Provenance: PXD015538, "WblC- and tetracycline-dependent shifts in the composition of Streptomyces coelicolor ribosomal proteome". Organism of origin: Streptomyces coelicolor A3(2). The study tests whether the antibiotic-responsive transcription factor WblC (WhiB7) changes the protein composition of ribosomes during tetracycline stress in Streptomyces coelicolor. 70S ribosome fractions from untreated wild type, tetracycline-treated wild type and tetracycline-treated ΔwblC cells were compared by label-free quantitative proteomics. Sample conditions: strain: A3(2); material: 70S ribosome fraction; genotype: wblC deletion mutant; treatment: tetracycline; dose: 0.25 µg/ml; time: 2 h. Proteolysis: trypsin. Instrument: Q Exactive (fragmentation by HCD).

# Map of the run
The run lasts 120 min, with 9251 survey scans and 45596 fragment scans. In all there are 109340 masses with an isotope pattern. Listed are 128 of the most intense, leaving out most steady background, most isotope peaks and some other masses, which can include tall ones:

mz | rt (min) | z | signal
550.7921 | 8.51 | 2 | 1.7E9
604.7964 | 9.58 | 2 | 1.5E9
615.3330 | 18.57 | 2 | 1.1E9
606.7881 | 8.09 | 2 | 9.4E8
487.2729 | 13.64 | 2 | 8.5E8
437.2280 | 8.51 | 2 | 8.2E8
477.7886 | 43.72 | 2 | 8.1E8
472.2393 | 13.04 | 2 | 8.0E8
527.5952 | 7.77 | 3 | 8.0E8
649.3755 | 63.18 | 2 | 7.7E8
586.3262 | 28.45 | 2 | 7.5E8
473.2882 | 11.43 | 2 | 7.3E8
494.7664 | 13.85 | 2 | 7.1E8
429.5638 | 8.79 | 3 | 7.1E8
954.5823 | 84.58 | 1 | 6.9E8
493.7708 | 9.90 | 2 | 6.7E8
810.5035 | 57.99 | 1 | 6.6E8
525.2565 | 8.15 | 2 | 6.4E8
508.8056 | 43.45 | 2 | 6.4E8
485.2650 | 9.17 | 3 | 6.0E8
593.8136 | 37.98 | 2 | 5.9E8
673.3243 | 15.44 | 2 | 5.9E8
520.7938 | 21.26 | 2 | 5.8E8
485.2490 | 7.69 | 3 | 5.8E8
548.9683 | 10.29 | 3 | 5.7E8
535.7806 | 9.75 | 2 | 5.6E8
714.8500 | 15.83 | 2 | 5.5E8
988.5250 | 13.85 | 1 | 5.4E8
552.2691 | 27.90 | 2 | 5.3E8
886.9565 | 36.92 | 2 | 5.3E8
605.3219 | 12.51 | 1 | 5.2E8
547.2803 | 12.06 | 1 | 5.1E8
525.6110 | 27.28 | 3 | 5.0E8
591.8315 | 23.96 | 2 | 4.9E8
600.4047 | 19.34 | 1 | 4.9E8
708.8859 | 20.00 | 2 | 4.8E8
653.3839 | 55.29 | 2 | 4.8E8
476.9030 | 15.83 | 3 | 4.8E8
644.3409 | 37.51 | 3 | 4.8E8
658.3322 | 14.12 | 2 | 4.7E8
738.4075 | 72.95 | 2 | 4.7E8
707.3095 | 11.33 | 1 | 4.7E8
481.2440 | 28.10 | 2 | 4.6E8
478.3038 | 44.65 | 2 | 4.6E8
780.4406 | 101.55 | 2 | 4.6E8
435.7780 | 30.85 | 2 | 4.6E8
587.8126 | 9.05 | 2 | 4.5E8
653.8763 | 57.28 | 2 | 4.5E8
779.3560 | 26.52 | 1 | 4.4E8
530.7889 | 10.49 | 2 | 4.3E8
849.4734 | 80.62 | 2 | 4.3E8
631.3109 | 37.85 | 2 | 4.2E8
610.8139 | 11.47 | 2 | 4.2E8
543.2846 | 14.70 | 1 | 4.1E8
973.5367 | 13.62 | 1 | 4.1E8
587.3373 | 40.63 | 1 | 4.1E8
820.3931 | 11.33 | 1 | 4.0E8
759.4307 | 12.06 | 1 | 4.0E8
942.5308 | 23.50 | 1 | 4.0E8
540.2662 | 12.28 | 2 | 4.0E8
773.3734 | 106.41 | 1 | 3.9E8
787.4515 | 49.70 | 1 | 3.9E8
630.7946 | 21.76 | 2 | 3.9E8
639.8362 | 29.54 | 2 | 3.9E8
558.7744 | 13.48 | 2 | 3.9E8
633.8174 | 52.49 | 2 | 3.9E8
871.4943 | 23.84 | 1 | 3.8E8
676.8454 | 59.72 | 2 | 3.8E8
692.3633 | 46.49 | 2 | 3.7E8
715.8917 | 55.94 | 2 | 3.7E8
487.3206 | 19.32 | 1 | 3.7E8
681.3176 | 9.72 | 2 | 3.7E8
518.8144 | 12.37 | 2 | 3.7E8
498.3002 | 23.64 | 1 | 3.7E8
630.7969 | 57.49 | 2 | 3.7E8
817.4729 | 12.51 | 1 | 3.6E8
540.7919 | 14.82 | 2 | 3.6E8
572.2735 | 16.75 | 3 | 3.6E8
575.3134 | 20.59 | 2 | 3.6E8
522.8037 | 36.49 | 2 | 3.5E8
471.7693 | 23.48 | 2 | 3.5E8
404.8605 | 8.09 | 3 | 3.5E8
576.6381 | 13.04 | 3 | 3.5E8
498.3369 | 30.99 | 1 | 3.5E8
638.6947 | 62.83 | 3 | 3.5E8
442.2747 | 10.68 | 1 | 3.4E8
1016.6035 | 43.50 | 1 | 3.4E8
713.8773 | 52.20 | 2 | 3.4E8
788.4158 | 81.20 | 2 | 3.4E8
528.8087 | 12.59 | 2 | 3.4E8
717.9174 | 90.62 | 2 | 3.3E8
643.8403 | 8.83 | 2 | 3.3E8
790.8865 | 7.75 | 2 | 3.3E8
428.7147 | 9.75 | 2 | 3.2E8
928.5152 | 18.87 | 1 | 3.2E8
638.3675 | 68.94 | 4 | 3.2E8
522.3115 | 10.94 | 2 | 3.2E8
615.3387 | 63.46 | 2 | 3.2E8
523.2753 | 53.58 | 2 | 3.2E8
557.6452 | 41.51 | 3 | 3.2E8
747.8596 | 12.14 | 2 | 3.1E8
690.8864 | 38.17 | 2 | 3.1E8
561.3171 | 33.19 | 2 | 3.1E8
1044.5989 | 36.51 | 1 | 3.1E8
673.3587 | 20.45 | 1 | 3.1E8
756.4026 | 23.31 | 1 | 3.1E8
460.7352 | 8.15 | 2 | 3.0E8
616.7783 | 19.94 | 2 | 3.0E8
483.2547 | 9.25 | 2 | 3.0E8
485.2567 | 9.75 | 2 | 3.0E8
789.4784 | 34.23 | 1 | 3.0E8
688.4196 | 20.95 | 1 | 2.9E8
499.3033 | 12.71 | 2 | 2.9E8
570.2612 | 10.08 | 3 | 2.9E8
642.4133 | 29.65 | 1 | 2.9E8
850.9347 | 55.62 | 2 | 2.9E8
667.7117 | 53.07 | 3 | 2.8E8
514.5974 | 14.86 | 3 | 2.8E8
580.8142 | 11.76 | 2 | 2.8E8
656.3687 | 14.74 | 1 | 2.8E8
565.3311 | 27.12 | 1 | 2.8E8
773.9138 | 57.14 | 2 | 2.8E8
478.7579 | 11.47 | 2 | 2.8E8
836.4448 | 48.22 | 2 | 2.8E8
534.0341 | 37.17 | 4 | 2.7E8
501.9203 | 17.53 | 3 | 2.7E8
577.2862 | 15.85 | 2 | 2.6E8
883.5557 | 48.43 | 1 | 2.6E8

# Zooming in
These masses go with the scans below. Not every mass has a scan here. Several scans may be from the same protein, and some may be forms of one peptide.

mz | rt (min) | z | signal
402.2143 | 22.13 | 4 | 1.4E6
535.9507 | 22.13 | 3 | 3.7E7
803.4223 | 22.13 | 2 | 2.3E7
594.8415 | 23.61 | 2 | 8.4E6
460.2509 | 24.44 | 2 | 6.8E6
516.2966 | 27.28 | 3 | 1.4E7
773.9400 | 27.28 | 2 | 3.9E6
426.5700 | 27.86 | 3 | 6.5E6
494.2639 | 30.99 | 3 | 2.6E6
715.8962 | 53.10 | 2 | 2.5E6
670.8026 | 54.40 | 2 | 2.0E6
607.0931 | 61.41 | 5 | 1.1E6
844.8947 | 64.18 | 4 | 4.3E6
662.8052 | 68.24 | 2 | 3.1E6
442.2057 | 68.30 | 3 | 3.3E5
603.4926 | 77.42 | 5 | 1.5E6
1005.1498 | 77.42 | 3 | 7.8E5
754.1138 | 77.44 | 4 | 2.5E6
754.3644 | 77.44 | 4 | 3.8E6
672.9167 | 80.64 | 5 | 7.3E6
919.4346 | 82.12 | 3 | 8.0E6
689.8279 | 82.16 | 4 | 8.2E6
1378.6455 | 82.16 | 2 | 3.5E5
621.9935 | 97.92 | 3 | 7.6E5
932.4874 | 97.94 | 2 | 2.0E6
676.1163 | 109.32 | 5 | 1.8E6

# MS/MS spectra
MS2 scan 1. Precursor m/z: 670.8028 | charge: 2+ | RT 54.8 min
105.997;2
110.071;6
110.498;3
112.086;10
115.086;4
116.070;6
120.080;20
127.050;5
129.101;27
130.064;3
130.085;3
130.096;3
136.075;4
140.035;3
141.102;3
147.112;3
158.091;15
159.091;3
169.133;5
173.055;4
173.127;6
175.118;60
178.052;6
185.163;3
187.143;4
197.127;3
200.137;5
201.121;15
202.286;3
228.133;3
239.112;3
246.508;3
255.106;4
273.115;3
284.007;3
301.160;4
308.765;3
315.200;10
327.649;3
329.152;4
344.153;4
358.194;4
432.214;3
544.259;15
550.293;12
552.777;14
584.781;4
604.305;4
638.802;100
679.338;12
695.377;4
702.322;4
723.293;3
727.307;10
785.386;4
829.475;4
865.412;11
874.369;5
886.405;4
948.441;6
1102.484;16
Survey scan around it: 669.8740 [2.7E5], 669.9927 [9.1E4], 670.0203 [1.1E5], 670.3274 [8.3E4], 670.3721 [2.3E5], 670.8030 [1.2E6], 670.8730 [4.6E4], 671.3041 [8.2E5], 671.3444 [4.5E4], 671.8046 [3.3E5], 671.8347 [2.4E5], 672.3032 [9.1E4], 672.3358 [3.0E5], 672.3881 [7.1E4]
Best candidate: GDRM(ox)WEFLDR
Confidence: confident, 99%
Source protein: Large ribosomal subunit protein uL5 (rplE, Q9L0C8)
Fragment matches: 638.802 parent-CH4SO 2+ | 175.118 y1 | 120.080 immonium F | 1102.484 b9-CH4SO | 158.091 y1-NH3 | 552.777 y8-CH4SO 2+ | 679.338 y5 | 550.293 y4 | 865.412 y6 | 112.086 immonium R-NH3 | 727.307 b6-CH4SO | 301.160 a3 | 584.781 y8 2+ | 329.152 b3 | 173.055 b2 | 273.115 y2-NH3 | 159.091 immonium W

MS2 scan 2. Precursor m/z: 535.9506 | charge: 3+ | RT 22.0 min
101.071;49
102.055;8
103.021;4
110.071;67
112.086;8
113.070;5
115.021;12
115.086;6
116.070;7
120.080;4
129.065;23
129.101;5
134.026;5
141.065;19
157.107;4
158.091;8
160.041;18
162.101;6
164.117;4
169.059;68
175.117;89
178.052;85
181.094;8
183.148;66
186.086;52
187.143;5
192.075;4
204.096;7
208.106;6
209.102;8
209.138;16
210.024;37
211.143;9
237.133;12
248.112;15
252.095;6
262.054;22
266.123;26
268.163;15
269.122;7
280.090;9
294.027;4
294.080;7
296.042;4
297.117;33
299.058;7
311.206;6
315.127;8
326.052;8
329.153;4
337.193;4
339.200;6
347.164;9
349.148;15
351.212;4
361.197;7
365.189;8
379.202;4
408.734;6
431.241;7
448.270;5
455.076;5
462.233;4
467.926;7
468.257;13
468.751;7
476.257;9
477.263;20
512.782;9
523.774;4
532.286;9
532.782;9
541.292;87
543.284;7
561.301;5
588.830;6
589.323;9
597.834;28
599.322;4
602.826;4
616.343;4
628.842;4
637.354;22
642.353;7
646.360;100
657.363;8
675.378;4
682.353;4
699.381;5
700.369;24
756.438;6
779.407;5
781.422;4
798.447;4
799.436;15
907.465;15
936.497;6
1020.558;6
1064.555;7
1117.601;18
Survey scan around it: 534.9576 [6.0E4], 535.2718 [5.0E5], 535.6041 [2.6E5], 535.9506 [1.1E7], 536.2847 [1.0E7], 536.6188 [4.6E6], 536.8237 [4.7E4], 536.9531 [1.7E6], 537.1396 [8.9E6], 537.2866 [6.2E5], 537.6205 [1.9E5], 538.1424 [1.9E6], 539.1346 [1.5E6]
Best candidate: EGQPIGAHVTLRGDR
Confidence: confident, 99%
Source protein: Large ribosomal subunit protein uL5 (rplE, Q9L0C8)
Fragment matches: 646.360 y12 2+ | 175.117 y1 | 541.292 y10 2+ | 169.059 b2-H2O | 110.071 immonium H | 183.148 internal-PI-CO | 186.086 internal-GQ | 101.071 immonium Q | 297.117 b3-H2O | 597.834 y11 2+ | 266.123 internal-GAH | 700.369 y6-NH3 | 129.065 internal-GA | 637.354 y12-H2O 2+ | 477.263 y8 2+ | 209.138 internal-HV-CO | 268.163 internal-PIG | 799.436 y7-NH3 | 468.257 y8-H2O 2+ | 237.133 internal-HV | 211.143 internal-PI | 347.164 y3 | 512.782 y9 2+ | 532.782 y10-NH3 2+ | 476.257 internal-PIGAH | 589.323 y11-NH3 2+ | 532.286 y10-H2O 2+ | 315.127 b3 | 209.102 internal-AH | 102.055 a1 | 112.086 immonium R-NH3 | 365.189 internal-GAHV | 158.091 y1-NH3 | 468.751 y8-NH3 2+ | 1064.555 y10-NH3 | 431.241 y12 3+ | 543.284 b11-H2O 2+ | 408.734 y7 2+ | 588.830 y11-H2O 2+ | 936.497 y8-NH3 | 339.200 internal-QPI | 699.381 y6-H2O | 616.343 y5 | 798.447 y7-H2O | 599.322 y5-NH3 | 157.107 y1-H2O | 329.153 y3-H2O

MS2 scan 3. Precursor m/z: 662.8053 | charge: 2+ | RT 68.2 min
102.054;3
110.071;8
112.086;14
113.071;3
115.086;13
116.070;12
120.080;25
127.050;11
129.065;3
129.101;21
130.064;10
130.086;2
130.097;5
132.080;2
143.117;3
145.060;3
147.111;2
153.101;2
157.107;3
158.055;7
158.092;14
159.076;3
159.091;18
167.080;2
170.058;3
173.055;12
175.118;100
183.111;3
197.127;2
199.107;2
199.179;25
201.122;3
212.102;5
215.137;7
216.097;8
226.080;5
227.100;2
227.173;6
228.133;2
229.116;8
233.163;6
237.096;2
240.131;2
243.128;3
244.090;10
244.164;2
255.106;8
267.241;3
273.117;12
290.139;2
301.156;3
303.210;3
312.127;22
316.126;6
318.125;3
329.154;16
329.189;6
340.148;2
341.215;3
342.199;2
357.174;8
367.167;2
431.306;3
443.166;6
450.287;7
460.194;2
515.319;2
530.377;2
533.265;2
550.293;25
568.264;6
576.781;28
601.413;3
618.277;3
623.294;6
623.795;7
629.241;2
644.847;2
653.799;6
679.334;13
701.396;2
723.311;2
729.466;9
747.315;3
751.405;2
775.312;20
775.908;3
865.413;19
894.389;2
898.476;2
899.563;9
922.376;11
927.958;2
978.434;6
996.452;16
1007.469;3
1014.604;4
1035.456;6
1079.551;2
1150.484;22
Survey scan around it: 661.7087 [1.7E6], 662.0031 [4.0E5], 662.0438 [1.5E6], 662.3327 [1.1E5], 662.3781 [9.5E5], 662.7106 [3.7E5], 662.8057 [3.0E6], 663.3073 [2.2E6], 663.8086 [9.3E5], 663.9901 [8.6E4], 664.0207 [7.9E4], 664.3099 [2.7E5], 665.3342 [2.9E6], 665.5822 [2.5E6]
Against scan 1, this peptide measures about 16.00 Da lighter. Shared peaks include that scan's b2, b3, y1, y4, y5 and y6. Moved by the same mass, divided by the ion's charge: scan 1's y8 2+ to 576.781.
Best candidate: GDRMWEFLDR
Confidence: confident, 99%
Source protein: Large ribosomal subunit protein uL5 (rplE, Q9L0C8)
Fragment matches: 175.118 y1 | 576.781 y8 2+ | 550.293 y4 | 120.080 immonium F | 1150.484 b9 | 312.127 b3-NH3 | 775.312 b6 | 865.413 y6 | 159.091 immonium W | 996.452 y7 | 329.154 b3 | 158.092 y1-NH3 | 112.086 immonium R-NH3 | 679.334 y5 | 273.117 y2-NH3 | 173.055 b2 | 922.376 b7 | 229.116 internal-LD | 978.434 y7-H2O | 316.126 internal-WE | 1035.456 b8 | 653.799 parent-H2O 2+ | 443.166 b4-NH3 | 568.264 y8-NH3 2+ | 747.315 a6 | 157.107 y1-H2O | 201.122 internal-LD-CO | 145.060 a2 | 1007.469 a8 | 318.125 internal-MW | 301.156 a3 | 102.054 immonium E | 894.389 a7 | 533.265 y4-NH3 | 629.241 b5-NH3 | 290.139 y2 | 460.194 b4

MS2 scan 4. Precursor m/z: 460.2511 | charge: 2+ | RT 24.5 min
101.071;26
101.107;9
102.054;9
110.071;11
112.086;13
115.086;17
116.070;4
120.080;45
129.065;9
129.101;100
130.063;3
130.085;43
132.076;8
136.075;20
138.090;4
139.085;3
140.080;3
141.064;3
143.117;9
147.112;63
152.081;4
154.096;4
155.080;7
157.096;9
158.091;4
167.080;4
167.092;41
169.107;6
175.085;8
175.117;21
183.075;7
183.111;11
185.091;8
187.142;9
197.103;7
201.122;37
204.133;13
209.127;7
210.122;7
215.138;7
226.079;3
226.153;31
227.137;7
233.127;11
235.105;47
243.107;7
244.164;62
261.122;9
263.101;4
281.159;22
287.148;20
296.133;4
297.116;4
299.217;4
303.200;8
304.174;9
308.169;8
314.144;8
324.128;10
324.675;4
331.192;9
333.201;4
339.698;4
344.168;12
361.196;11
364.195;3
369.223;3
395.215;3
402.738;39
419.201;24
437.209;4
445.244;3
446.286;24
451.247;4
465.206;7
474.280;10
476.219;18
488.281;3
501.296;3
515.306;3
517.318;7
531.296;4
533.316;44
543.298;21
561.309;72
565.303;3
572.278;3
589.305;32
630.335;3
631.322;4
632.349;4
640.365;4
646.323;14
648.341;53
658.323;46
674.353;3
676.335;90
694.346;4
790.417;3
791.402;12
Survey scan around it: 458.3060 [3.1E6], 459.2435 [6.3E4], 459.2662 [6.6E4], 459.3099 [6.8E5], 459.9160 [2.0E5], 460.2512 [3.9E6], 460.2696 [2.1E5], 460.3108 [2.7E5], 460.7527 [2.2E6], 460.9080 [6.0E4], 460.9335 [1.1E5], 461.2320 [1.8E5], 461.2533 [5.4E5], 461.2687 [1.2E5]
Best candidate: DFRGLSPK
Confidence: confident, 99%
Source protein: Large ribosomal subunit protein uL5 (rplE, Q9L0C8)
Fragment matches: 129.101 y1-H2O | 676.335 b6 | 561.309 a5 | 147.112 y1 | 244.164 y2 | 648.341 a6 | 235.105 a2 | 658.323 b6-H2O | 120.080 immonium F | 130.085 y1-NH3 | 402.738 y7 2+ | 589.305 b5 | 226.153 y2-H2O | 419.201 b3 | 476.219 b4 | 112.086 immonium R-NH3 | 361.196 internal-FRG | 474.280 internal-FRGL | 331.192 y3 | 101.107 immonium K | 227.137 y2-NH3 | 263.101 b2 | 451.247 parent-H2O 2+ | 501.296 y5 | 572.278 b5-NH3

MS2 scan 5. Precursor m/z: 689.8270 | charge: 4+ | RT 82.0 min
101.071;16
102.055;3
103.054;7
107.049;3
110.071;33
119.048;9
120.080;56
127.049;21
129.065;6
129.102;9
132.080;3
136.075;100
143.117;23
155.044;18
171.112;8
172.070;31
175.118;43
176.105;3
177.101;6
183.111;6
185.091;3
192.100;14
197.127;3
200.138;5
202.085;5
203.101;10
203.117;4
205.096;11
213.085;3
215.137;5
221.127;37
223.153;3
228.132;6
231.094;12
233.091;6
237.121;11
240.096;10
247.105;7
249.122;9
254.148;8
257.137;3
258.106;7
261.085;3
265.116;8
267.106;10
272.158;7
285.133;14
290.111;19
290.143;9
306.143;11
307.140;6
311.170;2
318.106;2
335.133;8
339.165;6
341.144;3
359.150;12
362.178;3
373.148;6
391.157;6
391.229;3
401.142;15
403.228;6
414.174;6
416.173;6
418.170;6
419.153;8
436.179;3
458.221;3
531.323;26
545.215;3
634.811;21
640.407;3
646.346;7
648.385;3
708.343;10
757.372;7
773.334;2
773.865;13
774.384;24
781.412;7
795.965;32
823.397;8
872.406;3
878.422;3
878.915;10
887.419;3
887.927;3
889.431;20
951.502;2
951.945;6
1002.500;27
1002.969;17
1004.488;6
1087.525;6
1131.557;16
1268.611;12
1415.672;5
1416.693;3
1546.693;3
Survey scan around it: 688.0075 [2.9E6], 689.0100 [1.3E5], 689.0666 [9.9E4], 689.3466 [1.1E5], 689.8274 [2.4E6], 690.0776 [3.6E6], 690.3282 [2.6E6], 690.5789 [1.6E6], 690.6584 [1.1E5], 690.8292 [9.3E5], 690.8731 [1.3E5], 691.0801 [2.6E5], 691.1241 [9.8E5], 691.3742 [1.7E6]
Best candidate: GNYTFGLTEQVMFHEIDQDKIDR
Confidence: confident, 99%
Source protein: Large ribosomal subunit protein uL5 (rplE, Q9L0C8)
Fragment matches: 136.075 immonium Y | 120.080 immonium F | 175.118 y1 | 221.127 internal-TF-CO | 110.071 immonium H | 172.070 b2 | 531.323 y4 | 143.117 internal-GL-CO | 634.811 y10 2+ | 889.431 y7 | 155.044 b2-NH3 | 1131.557 y9 | 101.071 immonium Q | 285.133 internal-FH | 773.865 y12 2+ | 1268.611 y10 | 231.094 internal-TE | 359.150 internal-TEQ | 306.143 internal-TFG | 237.121 internal-YT-CO | 205.096 internal-FG | 240.096 internal-EQ-H2O | 203.101 internal-TE-CO | 267.106 internal-HE | 878.915 y14-NH3 2+ | 708.343 y11 2+ | 290.143 y2 | 249.122 internal-TF | 823.397 y13 2+ | 419.153 b4-NH3 | 265.116 internal-YT | 171.112 internal-GL | 335.133 b3 | 254.148 internal-GLT-H2O | 757.372 y6-NH3 | 646.346 y5 | 258.106 internal-EQ | 247.105 internal-YT-H2O | 272.158 internal-GLT | 414.174 internal-FHE | 418.170 b4-H2O | 403.228 y3 | 177.101 internal-FG-CO | 228.132 internal-QV | 951.945 y15 2+ | 307.140 a3 | 1087.525 y18 2+ | 416.173 internal-MFH | 215.137 internal-LT | 1415.672 y11 | 200.138 internal-QV-CO | 213.085 internal-TE-H2O | 887.927 y14 2+ M+1 | 458.221 internal-TEQV | 878.422 y14-H2O 2+ | 872.406 y7-NH3 | 887.419 y14 2+ | 545.215 internal-MFHE | 257.137 internal-FH-CO | 102.055 immonium E | 436.179 b4 | 341.144 internal-TEQ-H2O | 197.127 internal-LT-H2O | 318.106 b3-NH3

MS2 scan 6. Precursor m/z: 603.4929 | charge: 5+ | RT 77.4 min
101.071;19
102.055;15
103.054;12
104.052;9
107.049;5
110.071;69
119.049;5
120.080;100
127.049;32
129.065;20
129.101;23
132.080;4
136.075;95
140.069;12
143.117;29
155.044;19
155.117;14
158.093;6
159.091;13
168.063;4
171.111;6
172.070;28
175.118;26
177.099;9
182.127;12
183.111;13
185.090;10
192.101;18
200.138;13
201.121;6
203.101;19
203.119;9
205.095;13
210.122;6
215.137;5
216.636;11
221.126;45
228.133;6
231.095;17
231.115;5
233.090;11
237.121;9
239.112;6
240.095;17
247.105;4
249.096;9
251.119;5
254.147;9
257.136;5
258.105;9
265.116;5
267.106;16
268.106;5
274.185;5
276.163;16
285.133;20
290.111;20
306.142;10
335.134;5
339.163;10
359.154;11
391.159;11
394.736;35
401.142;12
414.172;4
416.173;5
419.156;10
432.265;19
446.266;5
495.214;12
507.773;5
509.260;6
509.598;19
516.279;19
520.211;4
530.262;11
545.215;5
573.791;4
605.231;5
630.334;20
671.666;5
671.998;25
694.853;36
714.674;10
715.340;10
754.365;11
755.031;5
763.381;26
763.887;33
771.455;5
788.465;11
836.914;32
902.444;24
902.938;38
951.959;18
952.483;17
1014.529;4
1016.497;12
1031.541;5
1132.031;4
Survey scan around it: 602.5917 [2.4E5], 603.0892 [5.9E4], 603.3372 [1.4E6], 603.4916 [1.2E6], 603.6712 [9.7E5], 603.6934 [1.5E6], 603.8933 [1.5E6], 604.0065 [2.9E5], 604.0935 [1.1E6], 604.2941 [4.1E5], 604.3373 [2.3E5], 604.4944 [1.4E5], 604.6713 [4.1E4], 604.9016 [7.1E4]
Compared with scan 5, the neutral mass is about 257.15 Da heavier. Shared peaks include that scan's b2, b3 and y1. Shifted by that mass, divided by the ion's charge: scan 5's y4 to 788.465 (y6 here), y10 2+ to 763.381 (y12 2+ here), y11 2+ to 836.914 (y13 2+ here), y12 2+ to 902.444 (y14 2+ here), y13 2+ to 951.959 (y15 2+ here).
Best candidate: GNYTFGLTEQVMFHEIDQDKIDRTR
Confidence: confident, 99%
Source protein: Large ribosomal subunit protein uL5 (rplE, Q9L0C8)
Fragment matches: 120.080 immonium F | 136.075 immonium Y | 110.071 immonium H | 902.938 y14 2+ M+1 | 694.853 y11 2+ | 394.736 y6 2+ | 763.887 y12 2+ M+1 | 836.914 y13 2+ | 143.117 internal-GL-CO | 172.070 b2 | 763.381 y12 2+ | 175.118 y1 | 902.444 y14 2+ | 285.133 internal-FH | 630.334 y10 2+ | 432.265 y3 | 101.071 immonium Q | 155.044 b2-NH3 | 203.101 internal-TE-CO | 516.279 y8 2+ | 951.959 y15 2+ | 231.095 internal-TE | 240.095 internal-EQ-H2O | 276.163 y2 | 267.106 internal-HE | 102.055 immonium E | 200.138 internal-QV-CO | 205.095 internal-FG | 495.214 internal-HEID | 359.154 internal-TEQ | 754.365 y18 3+ | 788.465 y6 | 530.262 y4-NH3 | 216.636 y3 2+ | 306.142 internal-TFG | 419.156 b4-NH3 | 237.121 internal-YT-CO | 258.105 internal-EQ | 203.119 internal-VM-CO | 249.096 internal-HE-H2O | 104.052 immonium M | 177.099 internal-FG-CO | 228.133 internal-QV | 158.093 y1-NH3 | 239.112 internal-HE-CO | 171.111 internal-GL | 509.260 y12 3+ | 1031.541 y8 | 265.116 internal-YT | 335.134 b3 | 215.137 internal-LT | 545.215 internal-MFHE | 507.773 y8-NH3 2+ | 257.136 internal-FH-CO | 231.115 internal-VM | 416.173 internal-MFH | 414.172 internal-FHE | 573.791 y9 2+ | 1014.529 y8-NH3 | 247.105 internal-YT-H2O

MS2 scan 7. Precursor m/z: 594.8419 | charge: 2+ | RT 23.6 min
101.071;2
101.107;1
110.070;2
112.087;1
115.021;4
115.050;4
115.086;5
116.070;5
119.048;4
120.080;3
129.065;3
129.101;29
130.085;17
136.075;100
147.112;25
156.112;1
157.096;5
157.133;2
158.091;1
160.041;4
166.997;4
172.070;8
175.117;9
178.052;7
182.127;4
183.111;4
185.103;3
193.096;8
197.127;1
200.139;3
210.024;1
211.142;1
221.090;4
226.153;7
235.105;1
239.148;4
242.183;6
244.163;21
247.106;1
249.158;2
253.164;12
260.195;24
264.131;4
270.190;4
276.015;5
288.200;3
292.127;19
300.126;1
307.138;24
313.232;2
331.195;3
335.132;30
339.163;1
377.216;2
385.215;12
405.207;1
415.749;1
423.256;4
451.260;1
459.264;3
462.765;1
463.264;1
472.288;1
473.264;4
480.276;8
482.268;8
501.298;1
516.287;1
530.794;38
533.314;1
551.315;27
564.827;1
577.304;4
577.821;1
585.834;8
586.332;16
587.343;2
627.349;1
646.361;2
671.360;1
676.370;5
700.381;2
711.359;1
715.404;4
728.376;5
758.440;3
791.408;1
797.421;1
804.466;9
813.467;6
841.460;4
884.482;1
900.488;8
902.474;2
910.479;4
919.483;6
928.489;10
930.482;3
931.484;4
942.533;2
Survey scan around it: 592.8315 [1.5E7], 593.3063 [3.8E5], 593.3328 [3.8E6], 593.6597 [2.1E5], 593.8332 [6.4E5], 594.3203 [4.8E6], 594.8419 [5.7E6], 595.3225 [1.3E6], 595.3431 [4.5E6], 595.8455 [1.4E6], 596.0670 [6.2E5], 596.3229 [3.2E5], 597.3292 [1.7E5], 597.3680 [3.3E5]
Against scan 4, this peptide measures about 269.18 Da heavier. The peaks in common include that scan's y1, y2, y3 and y5.
Best candidate: IRDFRGLSPK
Confidence: confident, 99%
Source protein: Large ribosomal subunit protein uL5 (rplE, Q9L0C8)
Fragment matches: 129.101 y1-H2O | 147.112 y1 | 244.163 y2 | 130.085 y1-NH3 | 586.332 parent-NH3 2+ | 253.164 b2-NH3 | 385.215 b3 | 928.489 b8-NH3 | 804.466 y7 | 585.834 parent-H2O 2+ | 226.153 y2-H2O | 919.483 y8 | 728.376 b6-NH3 | 841.460 b7-NH3 | 270.190 b2 | 473.264 b8 2+ | 331.195 y3 | 120.080 immonium F | 902.474 y8-NH3 | 501.298 y5 | 112.087 immonium R-NH3 | 101.107 immonium K | 671.360 b5-NH3

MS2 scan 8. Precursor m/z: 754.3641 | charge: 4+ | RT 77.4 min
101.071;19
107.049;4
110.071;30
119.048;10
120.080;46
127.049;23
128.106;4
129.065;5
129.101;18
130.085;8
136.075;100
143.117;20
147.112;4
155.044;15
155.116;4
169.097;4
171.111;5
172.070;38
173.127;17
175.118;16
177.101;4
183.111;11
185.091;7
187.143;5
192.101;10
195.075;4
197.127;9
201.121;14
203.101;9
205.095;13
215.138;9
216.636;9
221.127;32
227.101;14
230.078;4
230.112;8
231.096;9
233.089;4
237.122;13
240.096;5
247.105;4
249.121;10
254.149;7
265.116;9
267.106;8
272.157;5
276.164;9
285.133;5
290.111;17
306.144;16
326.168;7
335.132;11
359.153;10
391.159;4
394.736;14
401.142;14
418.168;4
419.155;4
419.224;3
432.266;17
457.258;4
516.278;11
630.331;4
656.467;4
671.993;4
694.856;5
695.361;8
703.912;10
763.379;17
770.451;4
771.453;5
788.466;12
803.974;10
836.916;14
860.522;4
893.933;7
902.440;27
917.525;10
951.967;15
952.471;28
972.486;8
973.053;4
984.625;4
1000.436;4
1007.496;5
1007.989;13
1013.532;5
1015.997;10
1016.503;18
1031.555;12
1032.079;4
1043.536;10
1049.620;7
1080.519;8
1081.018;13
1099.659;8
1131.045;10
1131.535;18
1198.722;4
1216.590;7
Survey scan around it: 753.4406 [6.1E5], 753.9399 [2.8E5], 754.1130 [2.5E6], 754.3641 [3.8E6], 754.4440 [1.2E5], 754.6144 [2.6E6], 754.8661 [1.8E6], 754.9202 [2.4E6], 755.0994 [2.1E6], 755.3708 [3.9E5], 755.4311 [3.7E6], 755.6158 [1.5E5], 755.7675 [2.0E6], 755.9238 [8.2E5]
Best candidate: GNYTFGLTEQVMFHEIDQDKIDRTR via the M+1 peak
Confidence: confident, 99%
Source protein: Large ribosomal subunit protein uL5 (rplE, Q9L0C8)
Fragment matches: 136.075 immonium Y | 120.080 immonium F | 172.070 b2 | 221.127 internal-TF-CO | 110.071 immonium H | 952.471 y15 2+ M+1 | 902.440 y14 2+ | 143.117 internal-GL-CO | 101.071 immonium Q | 1016.503 y16 2+ M+1 | 432.266 y3 | 763.379 y12 2+ | 175.118 y1 | 306.144 internal-TFG | 155.044 b2-NH3 | 951.967 y15 2+ | 836.916 y13 2+ | 394.736 y6 2+ | 1007.989 y16-NH3 2+ M+1 | 1081.018 y17 2+ M+1 | 237.122 internal-YT-CO | 205.095 internal-FG | 1031.555 y8 | 788.466 y6 | 516.278 y8 2+ | 335.132 b3 | 1131.045 y18 2+ | 1015.997 y16 2+ | 359.153 internal-TEQ | 249.121 internal-TF | 276.164 y2 | 265.116 internal-YT | 197.127 internal-LT-H2O | 203.101 internal-TE-CO | 231.096 internal-TE | 216.636 y3 2+ | 215.138 internal-LT | 1080.519 y17 2+ | 267.106 internal-HE | 695.361 y11 2+ M+1 | 254.149 internal-GLT-H2O | 893.933 y14-NH3 2+ | 272.157 internal-GLT | 694.856 y11 2+ | 771.453 y6-H2O M+1 | 171.111 internal-GL | 1007.496 y16-NH3 2+ | 1013.532 y8-H2O | 187.143 internal-LT-CO | 285.133 internal-FH | 177.101 internal-FG-CO | 419.155 b4-NH3 | 630.331 y10 2+ | 247.105 internal-YT-H2O | 770.451 y6-H2O | 418.168 b4-H2O | 419.224 internal-TFGL

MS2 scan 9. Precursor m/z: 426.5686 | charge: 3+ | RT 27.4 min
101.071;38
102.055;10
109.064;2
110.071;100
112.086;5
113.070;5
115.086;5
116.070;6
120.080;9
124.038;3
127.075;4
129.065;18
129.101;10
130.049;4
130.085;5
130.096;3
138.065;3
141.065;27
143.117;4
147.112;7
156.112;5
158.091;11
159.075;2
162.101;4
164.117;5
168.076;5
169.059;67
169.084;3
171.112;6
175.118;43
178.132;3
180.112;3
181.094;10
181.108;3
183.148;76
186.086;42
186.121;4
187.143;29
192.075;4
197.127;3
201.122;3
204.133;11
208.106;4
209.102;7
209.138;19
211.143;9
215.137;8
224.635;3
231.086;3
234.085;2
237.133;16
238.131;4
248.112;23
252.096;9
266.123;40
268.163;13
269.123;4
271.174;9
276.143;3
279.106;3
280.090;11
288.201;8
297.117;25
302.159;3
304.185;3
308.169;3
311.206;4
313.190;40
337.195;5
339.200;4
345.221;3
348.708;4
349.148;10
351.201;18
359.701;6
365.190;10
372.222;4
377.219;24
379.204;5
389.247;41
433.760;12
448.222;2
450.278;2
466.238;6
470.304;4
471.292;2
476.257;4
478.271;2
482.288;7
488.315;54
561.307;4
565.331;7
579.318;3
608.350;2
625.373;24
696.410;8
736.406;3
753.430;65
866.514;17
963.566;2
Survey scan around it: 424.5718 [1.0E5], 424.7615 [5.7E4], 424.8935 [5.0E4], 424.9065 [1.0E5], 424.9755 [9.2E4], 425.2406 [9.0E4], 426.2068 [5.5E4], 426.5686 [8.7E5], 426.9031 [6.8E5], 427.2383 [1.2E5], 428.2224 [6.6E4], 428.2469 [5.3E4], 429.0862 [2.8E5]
Relative to scan 2, the neutral mass is about 328.15 Da lighter. The peaks in common include scan 2's y1. Moved by the same mass, divided by the ion's charge: scan 2's y5 to 288.201 (y2 here), y8 2+ to 313.190 (y5 2+ here), y9 2+ to 348.708 (y6 2+ here), y10 2+ to 377.219 (y7 2+ here), y11 2+ to 433.760 (y8 2+ here).
Best candidate: EGQPIGAHVTLR
Confidence: confident, 99%
Source protein: Large ribosomal subunit protein uL5 (rplE, Q9L0C8)
Fragment matches: 110.071 immonium H | 183.148 internal-PI-CO | 169.059 b2-H2O | 753.430 y7 | 488.315 y4 | 175.118 y1 | 186.086 internal-GQ | 389.247 y3 | 266.123 internal-GAH | 313.190 y5 2+ | 101.071 immonium Q | 187.143 internal-TL-CO | 297.117 b3-H2O | 625.373 y5 | 377.219 y7 2+ | 209.138 internal-HV-CO | 129.065 internal-GA | 866.514 y8 | 237.133 internal-HV | 268.163 internal-PIG | 433.760 y8 2+ | 158.091 y1-NH3 | 365.190 internal-GAHV | 102.055 a1 | 211.143 internal-PI | 271.174 y2-NH3 | 696.410 y6 | 288.201 y2 | 215.137 internal-TL | 209.102 internal-AH | 482.288 y9 2+ | 171.112 internal-IG | 379.204 internal-IGAH | 112.086 immonium R-NH3 | 348.708 y6 2+ | 470.304 y4-H2O | 339.200 internal-QPI | 143.117 internal-IG-CO | 372.222 y3-NH3 | 476.257 internal-PIGAH | 186.121 y3-H2O 2+ | 197.127 internal-TL-H2O | 181.108 internal-AH-CO | 201.122 internal-VT | 308.169 internal-AHV | 736.406 y7-NH3 | 304.185 y5-H2O 2+ | 471.292 y4-NH3 | 608.350 y5-NH3 | 963.566 y9 | 159.075 a2

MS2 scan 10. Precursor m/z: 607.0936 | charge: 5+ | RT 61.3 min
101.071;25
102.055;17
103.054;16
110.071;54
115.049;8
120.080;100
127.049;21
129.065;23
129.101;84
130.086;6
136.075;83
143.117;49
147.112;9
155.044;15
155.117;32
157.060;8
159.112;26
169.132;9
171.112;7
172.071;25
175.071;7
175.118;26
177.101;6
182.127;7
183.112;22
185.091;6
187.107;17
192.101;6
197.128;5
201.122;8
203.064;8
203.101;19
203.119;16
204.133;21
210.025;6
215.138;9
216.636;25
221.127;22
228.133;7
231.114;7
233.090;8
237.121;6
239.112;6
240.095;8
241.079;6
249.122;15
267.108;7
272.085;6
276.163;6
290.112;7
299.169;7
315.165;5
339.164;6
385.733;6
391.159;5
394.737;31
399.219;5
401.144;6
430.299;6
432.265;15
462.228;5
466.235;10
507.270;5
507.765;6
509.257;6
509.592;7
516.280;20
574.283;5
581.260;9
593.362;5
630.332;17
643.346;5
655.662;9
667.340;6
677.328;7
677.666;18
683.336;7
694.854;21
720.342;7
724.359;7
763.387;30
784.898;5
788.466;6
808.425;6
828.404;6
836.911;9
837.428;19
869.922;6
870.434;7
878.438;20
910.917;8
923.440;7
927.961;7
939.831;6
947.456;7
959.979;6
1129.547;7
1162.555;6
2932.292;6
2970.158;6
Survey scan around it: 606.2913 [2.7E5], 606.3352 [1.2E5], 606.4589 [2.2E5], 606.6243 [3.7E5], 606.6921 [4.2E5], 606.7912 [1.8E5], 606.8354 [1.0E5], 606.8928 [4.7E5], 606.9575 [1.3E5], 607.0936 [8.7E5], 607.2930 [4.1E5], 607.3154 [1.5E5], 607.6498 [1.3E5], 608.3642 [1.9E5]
Best candidate: GNYTFGLTEQVM(ox)FHEIDQDKIDRTR via the M+2 peak
Confidence: confident, 98%
Source protein: Large ribosomal subunit protein uL5 (rplE, Q9L0C8)
Fragment matches: 120.080 immonium F | 136.075 immonium Y | 110.071 immonium H | 394.737 y6 2+ | 763.387 y12 2+ | 175.118 y1 | 101.071 immonium Q | 172.071 b2 | 216.636 y3 2+ | 694.854 y11 2+ | 516.280 y8 2+ | 102.055 immonium E | 630.332 y10 2+ | 432.265 y3 | 155.044 b2-NH3 | 836.911 y13 2+ | 509.592 y12 3+ M+1 | 1129.547 y9-NH3 | 959.979 y15 2+ | 788.466 y6 | 507.765 y8-NH3 2+ | 509.257 y12 3+ | 385.733 y6-H2O 2+ | 276.163 y2 | 828.404 y13-NH3 2+ | 643.346 y5-NH3 | 507.270 y8-H2O 2+

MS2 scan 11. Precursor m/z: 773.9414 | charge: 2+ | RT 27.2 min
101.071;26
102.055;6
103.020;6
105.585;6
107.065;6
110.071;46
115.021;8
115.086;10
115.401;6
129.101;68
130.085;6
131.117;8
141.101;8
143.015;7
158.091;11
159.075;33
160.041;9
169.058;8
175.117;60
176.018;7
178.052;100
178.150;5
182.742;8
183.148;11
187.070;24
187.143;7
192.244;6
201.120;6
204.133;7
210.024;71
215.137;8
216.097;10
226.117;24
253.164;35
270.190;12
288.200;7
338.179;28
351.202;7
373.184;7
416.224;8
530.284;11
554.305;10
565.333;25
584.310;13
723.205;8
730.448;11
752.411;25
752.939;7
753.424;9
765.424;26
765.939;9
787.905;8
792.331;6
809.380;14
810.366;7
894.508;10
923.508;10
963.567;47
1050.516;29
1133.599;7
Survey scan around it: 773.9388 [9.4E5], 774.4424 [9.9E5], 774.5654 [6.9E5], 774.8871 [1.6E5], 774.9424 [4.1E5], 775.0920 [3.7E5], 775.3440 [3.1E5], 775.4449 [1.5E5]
Relative to scan 9, the neutral mass is about 269.18 Da heavier. Recurring here: scan 9's y1, y2, y7 and y9.
Best candidate: LREGQPIGAHVTLR
Confidence: fairly confident, 90%
Source protein: Large ribosomal subunit protein uL5 (rplE, Q9L0C8)
Fragment matches: 175.117 y1 | 963.567 y9 | 110.071 immonium H | 253.164 b2-NH3 | 338.179 internal-HVT | 765.424 parent-NH3 2+ | 101.071 immonium Q | 584.310 b5 | 270.190 b2 | 530.284 b10 2+ | 158.091 y1-NH3 | 753.424 y7 | 288.200 y2 | 102.055 immonium E

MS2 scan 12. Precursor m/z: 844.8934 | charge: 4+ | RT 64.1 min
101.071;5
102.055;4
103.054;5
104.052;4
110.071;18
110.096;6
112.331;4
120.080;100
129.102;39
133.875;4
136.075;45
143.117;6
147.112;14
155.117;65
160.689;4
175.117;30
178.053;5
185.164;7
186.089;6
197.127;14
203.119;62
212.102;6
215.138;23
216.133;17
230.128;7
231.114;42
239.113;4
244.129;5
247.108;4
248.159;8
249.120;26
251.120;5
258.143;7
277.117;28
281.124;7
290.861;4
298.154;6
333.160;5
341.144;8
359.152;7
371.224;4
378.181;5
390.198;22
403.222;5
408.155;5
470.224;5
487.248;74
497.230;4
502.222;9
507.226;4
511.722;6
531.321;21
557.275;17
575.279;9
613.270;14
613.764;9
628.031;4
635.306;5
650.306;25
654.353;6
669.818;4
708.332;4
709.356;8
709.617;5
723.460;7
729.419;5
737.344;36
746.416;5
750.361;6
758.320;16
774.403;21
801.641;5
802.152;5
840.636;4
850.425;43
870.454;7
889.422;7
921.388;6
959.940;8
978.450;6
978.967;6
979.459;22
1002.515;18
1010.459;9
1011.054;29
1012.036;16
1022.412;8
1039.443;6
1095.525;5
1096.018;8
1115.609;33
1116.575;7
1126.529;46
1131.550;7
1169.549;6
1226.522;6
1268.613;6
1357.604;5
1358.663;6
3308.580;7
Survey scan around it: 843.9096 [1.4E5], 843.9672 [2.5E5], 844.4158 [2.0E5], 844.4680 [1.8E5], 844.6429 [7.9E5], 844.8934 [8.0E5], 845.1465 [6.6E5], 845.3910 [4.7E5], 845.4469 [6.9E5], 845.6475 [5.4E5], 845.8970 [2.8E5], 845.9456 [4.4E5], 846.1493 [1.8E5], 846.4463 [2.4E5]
Best candidate: QFDGRGNYTFGLTEQVM(ox)FHEIDQDKIDR via the M+1 peak
Confidence: leaning, 80%
Alternatives: Q(deam)FDGRGNYTFGLTEQVM(ox)FHEIDQDKIDR (doubtful, 5%)
The extra dalton could be deamidation or an isotope peak.
Source protein: Large ribosomal subunit protein uL5 (rplE, Q9L0C8)
Fragment matches (best match): 120.080 immonium F | 136.075 immonium Y | 175.117 y1 | 774.403 y6 | 531.321 y4 | 1002.515 y8 | 110.071 immonium H | 557.275 y9-H2O 2+ | 758.320 b7-NH3 | 613.270 b11-H2O 2+ | 613.764 b11-NH3 2+ | 1010.459 y16 2+ | 1096.018 y18 2+ M+1 | 341.144 internal-TEQ-H2O | 1022.412 b9-NH3 | 959.940 y15 2+ | 889.422 y7 | 359.152 internal-TEQ | 1131.550 y9 | 1226.522 b11-NH3 | 921.388 b8-NH3 | 1268.613 y10 | 1039.443 b9 | 511.722 b9-NH3 2+ | 101.071 a1 | 1095.525 y18 2+ | 403.222 y3 | 102.055 immonium E | 669.818 b12-H2O 2+ | 708.332 y11 2+ | 104.052 immonium M

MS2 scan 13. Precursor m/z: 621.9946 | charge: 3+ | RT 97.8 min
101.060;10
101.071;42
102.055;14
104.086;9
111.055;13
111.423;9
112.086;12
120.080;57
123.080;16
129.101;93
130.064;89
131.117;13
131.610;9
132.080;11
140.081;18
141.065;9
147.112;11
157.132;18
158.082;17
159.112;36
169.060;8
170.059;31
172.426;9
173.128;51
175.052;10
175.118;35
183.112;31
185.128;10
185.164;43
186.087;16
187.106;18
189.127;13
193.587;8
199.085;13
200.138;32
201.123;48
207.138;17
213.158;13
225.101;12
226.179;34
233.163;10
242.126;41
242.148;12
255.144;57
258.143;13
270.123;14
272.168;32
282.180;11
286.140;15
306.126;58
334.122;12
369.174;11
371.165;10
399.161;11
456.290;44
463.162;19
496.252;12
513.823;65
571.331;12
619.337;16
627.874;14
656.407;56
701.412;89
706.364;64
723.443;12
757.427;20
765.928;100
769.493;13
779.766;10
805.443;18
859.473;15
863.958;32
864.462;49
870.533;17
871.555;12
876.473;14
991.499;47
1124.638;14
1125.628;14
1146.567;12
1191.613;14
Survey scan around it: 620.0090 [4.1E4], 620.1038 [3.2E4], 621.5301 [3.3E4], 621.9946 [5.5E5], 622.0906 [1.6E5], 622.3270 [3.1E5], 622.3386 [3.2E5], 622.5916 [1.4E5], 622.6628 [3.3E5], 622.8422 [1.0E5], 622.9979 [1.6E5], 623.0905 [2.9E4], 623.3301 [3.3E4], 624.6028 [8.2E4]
Best candidate: M(ox)WEFLDRTLSLALPR
Confidence: confident, 98%
Source protein: Large ribosomal subunit protein uL5 (rplE, Q9L0C8)
Fragment matches: 765.928 y13 2+ | 701.412 y12 2+ | 513.823 y9 2+ | 306.126 a2 | 120.080 immonium F | 255.144 y2-NH3 | 656.407 y6 | 456.290 y4 | 175.118 y1 | 272.168 y2 | 757.427 y13-NH3 2+ | 463.162 b3 | 870.533 y8 | 102.055 immonium E | 1124.638 y10-NH3 | 627.874 y11 2+ | 270.123 b2-CH4SO | 769.493 y7 | 571.331 y10 2+ | 334.122 b2 | 112.086 immonium R-NH3 | 282.180 internal-ALP | 399.161 b3-CH4SO
Likely also present: VLGQGEISVALQVTVDAVSGSAKEK/4 at m/z 622.09, with 147.112 y1 | 213.158 b2 | 619.337 y6 | 706.364 y7 | 876.473 y9 | 991.499 y10 | 1191.613 y12

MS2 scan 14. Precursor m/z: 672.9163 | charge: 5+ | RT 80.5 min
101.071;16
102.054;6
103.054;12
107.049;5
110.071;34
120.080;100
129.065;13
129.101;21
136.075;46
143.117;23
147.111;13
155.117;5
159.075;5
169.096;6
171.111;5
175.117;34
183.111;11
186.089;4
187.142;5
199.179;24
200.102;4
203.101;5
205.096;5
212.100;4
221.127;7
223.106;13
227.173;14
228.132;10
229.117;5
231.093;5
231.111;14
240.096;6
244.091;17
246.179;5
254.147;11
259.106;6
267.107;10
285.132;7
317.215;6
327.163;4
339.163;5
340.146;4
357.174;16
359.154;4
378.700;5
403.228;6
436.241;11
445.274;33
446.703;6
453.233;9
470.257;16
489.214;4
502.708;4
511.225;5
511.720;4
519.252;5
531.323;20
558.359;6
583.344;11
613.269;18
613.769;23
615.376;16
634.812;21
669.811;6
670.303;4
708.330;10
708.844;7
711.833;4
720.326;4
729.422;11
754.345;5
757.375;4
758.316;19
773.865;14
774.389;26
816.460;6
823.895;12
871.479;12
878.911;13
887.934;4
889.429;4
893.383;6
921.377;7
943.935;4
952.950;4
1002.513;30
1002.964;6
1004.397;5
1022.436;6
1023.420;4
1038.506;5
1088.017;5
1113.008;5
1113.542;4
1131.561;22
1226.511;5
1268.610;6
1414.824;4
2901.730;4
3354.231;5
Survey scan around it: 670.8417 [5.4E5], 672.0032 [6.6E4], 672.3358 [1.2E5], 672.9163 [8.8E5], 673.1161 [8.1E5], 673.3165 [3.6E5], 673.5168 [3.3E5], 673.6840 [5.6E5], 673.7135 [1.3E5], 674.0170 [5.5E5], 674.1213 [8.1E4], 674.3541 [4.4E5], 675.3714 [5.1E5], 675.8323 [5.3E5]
Relative to scan 5, this peptide measures about 604.27 Da heavier. Shared peaks include that scan's y1, y3, y4, y7, y9, y10, y10 2+ and y12 2+.
Best candidate: QFDGRGNYTFGLTEQ(deam)VMFHEIDQDKIDR
Confidence: leaning, 70%
Alternatives: something unlisted (doubtful, 30%)
Source protein: Large ribosomal subunit protein uL5 (rplE, Q9L0C8), if the peptide is right
Fragment matches: 120.080 immonium F | 136.075 immonium Y | 175.117 y1 | 110.071 immonium H | 1002.513 y8 | 613.769 b11-NH3 2+ | 143.117 internal-GL-CO | 1131.561 y9 | 634.812 y10 2+ | 531.323 y4 | 758.316 b7-NH3 | 613.269 b11-H2O 2+ | 244.091 internal-DQ | 101.071 a1 | 357.174 internal-IDQ | 773.865 y12 2+ | 878.911 y14-H2O 2+ | 267.107 internal-HE | 921.377 b8-NH3 | 285.132 internal-FH | 403.228 y3 | 1002.964 y16 2+ | 102.054 immonium E | 1022.436 b9-NH3 | 259.106 b2-NH3 | 669.811 b12-H2O 2+ | 1268.610 y10 | 229.117 internal-Q(deam)V | 171.111 internal-GL | 378.700 y6-H2O 2+ | 1226.511 b11-NH3 | 205.096 internal-FG | 1088.017 y18 2+ | 511.225 b9-H2O 2+ | 889.429 y7 | 757.375 y6-NH3 | 943.935 y15-NH3 2+ | 1113.542 y9-H2O | 511.720 b9-NH3 2+ | 670.303 b12-NH3 2+ | 720.326 b13-H2O 2+

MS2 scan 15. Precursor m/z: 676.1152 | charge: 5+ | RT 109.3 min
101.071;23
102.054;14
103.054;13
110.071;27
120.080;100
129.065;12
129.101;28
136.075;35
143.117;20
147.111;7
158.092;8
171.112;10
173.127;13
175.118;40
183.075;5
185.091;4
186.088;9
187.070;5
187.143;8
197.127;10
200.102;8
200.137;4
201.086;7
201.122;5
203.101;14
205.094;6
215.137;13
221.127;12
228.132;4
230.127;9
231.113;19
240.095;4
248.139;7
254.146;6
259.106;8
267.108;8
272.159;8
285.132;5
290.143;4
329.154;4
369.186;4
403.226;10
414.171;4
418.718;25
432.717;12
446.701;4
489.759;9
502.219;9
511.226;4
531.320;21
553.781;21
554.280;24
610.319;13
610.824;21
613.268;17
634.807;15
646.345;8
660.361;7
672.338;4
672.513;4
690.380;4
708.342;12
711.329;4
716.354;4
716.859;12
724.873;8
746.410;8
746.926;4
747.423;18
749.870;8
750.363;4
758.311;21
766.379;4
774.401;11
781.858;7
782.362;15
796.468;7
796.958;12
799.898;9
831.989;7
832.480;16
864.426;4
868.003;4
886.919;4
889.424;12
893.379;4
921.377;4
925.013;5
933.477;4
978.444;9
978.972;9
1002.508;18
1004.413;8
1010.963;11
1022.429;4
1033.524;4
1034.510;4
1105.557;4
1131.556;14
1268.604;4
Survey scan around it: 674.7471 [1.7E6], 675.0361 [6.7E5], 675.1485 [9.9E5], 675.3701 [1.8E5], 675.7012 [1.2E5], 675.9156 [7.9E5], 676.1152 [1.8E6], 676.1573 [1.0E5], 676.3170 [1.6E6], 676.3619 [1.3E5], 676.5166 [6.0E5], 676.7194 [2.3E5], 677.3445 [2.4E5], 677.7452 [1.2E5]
Best candidate: QFDGRGNYTFGLTEQVM(ox)FHEIDQDKIDR via the M+1 peak
Confidence: leaning, 70%
Alternatives: QFDGRGNYTFGLTEQ(deam)VM(ox)FHEIDQDKIDR (doubtful, 15%); something unlisted (doubtful, 15%)
The extra dalton could be deamidation or an isotope peak.
Source protein: Large ribosomal subunit protein uL5 (rplE, Q9L0C8), if the peptide is right
Fragment matches (best match): 120.080 immonium F | 175.118 y1 | 136.075 immonium Y | 110.071 immonium H | 101.071 a1 | 758.311 b7-NH3 | 531.320 y4 | 1002.508 y8 | 613.268 b11-H2O 2+ | 634.807 y10 2+ | 782.362 y12 2+ M+1 | 1131.556 y9 | 102.054 immonium E | 889.424 y7 | 708.342 y11 2+ | 774.401 y6 | 403.226 y3 | 272.159 internal-GLT | 646.345 y5 | 259.106 b2-NH3 | 158.092 y1-NH3 | 781.858 y12 2+ | 248.139 a2 | 254.146 internal-GLT-H2O | 1022.429 b9-NH3 | 672.513 parent-NH3 5+ | 1268.604 y10 | 329.154 internal-DGR | 414.171 internal-FHE | 290.143 y2 | 921.377 b8-NH3 | 511.226 b9-H2O 2+

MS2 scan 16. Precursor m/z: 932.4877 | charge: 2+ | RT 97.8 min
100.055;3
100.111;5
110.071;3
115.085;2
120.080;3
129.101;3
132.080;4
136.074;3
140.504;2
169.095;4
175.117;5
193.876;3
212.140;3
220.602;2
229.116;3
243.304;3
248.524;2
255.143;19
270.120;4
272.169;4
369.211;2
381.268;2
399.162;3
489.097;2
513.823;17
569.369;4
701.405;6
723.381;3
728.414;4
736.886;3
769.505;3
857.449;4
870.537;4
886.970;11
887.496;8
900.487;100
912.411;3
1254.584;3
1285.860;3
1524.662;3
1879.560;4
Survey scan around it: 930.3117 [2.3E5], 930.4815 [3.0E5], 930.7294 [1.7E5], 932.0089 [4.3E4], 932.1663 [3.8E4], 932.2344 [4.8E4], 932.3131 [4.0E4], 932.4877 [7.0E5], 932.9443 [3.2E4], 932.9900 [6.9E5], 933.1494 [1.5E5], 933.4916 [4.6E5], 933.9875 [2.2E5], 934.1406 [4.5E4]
Same neutral mass as scan 13, at another charge and at about the same time. The peaks in common include that scan's y1, y2, y7, y8, y9 2+ and y12 2+.
Best candidate: M(ox)WEFLDRTLSLALPR
Confidence: confident, 99%
Source protein: Large ribosomal subunit protein uL5 (rplE, Q9L0C8)
Fragment matches: 900.487 parent-CH4SO 2+ | 255.143 y2-NH3 | 513.823 y9 2+ | 701.405 y12 2+ | 175.117 y1 | 270.120 b2-CH4SO | 870.537 y8 | 272.169 y2 | 569.369 y5 | 120.080 immonium F | 399.162 b3-CH4SO | 769.505 y7

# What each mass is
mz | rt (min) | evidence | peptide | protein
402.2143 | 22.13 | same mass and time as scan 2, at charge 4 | EGQPIGAHVTLRGDR | rplE
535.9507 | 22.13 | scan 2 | EGQPIGAHVTLRGDR | rplE
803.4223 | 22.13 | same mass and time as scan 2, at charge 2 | EGQPIGAHVTLRGDR | rplE
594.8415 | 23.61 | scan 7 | IRDFRGLSPK | rplE
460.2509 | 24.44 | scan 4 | DFRGLSPK | rplE
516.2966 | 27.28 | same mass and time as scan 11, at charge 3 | LREGQPIGAHVTLR | rplE
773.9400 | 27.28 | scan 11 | LREGQPIGAHVTLR | rplE
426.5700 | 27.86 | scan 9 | EGQPIGAHVTLR | rplE
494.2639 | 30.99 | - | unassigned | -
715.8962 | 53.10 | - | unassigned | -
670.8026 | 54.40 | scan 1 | GDRM(ox)WEFLDR | rplE
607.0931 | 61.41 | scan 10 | GNYTFGLTEQVM(ox)FHEIDQDKIDRTR via the M+2 peak | rplE
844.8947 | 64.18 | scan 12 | QFDGRGNYTFGLTEQVM(ox)FHEIDQDKIDR via the M+1 peak (uncertain) | rplE
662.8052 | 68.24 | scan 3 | GDRMWEFLDR | rplE
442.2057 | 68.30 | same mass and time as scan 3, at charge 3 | GDRMWEFLDR | rplE
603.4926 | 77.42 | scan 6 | GNYTFGLTEQVMFHEIDQDKIDRTR | rplE
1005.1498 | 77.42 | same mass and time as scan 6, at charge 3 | GNYTFGLTEQVMFHEIDQDKIDRTR | rplE
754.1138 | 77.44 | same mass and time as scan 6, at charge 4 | GNYTFGLTEQVMFHEIDQDKIDRTR | rplE
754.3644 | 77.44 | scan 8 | GNYTFGLTEQVMFHEIDQDKIDRTR via the M+1 peak | rplE
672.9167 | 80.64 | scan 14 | QFDGRGNYTFGLTEQ(deam)VMFHEIDQDKIDR (uncertain) | rplE, if the peptide is right
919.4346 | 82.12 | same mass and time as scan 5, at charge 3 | GNYTFGLTEQVMFHEIDQDKIDR | rplE
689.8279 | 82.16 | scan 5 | GNYTFGLTEQVMFHEIDQDKIDR | rplE
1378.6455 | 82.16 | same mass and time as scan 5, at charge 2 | GNYTFGLTEQVMFHEIDQDKIDR | rplE
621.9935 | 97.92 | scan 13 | M(ox)WEFLDRTLSLALPR | rplE
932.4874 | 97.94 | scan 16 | M(ox)WEFLDRTLSLALPR | rplE
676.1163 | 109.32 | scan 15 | QFDGRGNYTFGLTEQVM(ox)FHEIDQDKIDR via the M+1 peak (uncertain) | rplE, if the peptide is right

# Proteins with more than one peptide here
- Scans 1, 2, 3, 4, 5, 6, 7, 8, 9, 10, 11, 12, 13 and 16: 10 peptides of Large ribosomal subunit protein uL5 (rplE, Q9L0C8). These scans cover residues 84-155 of its 185 residues. Scans 14 and 15 may belong here too.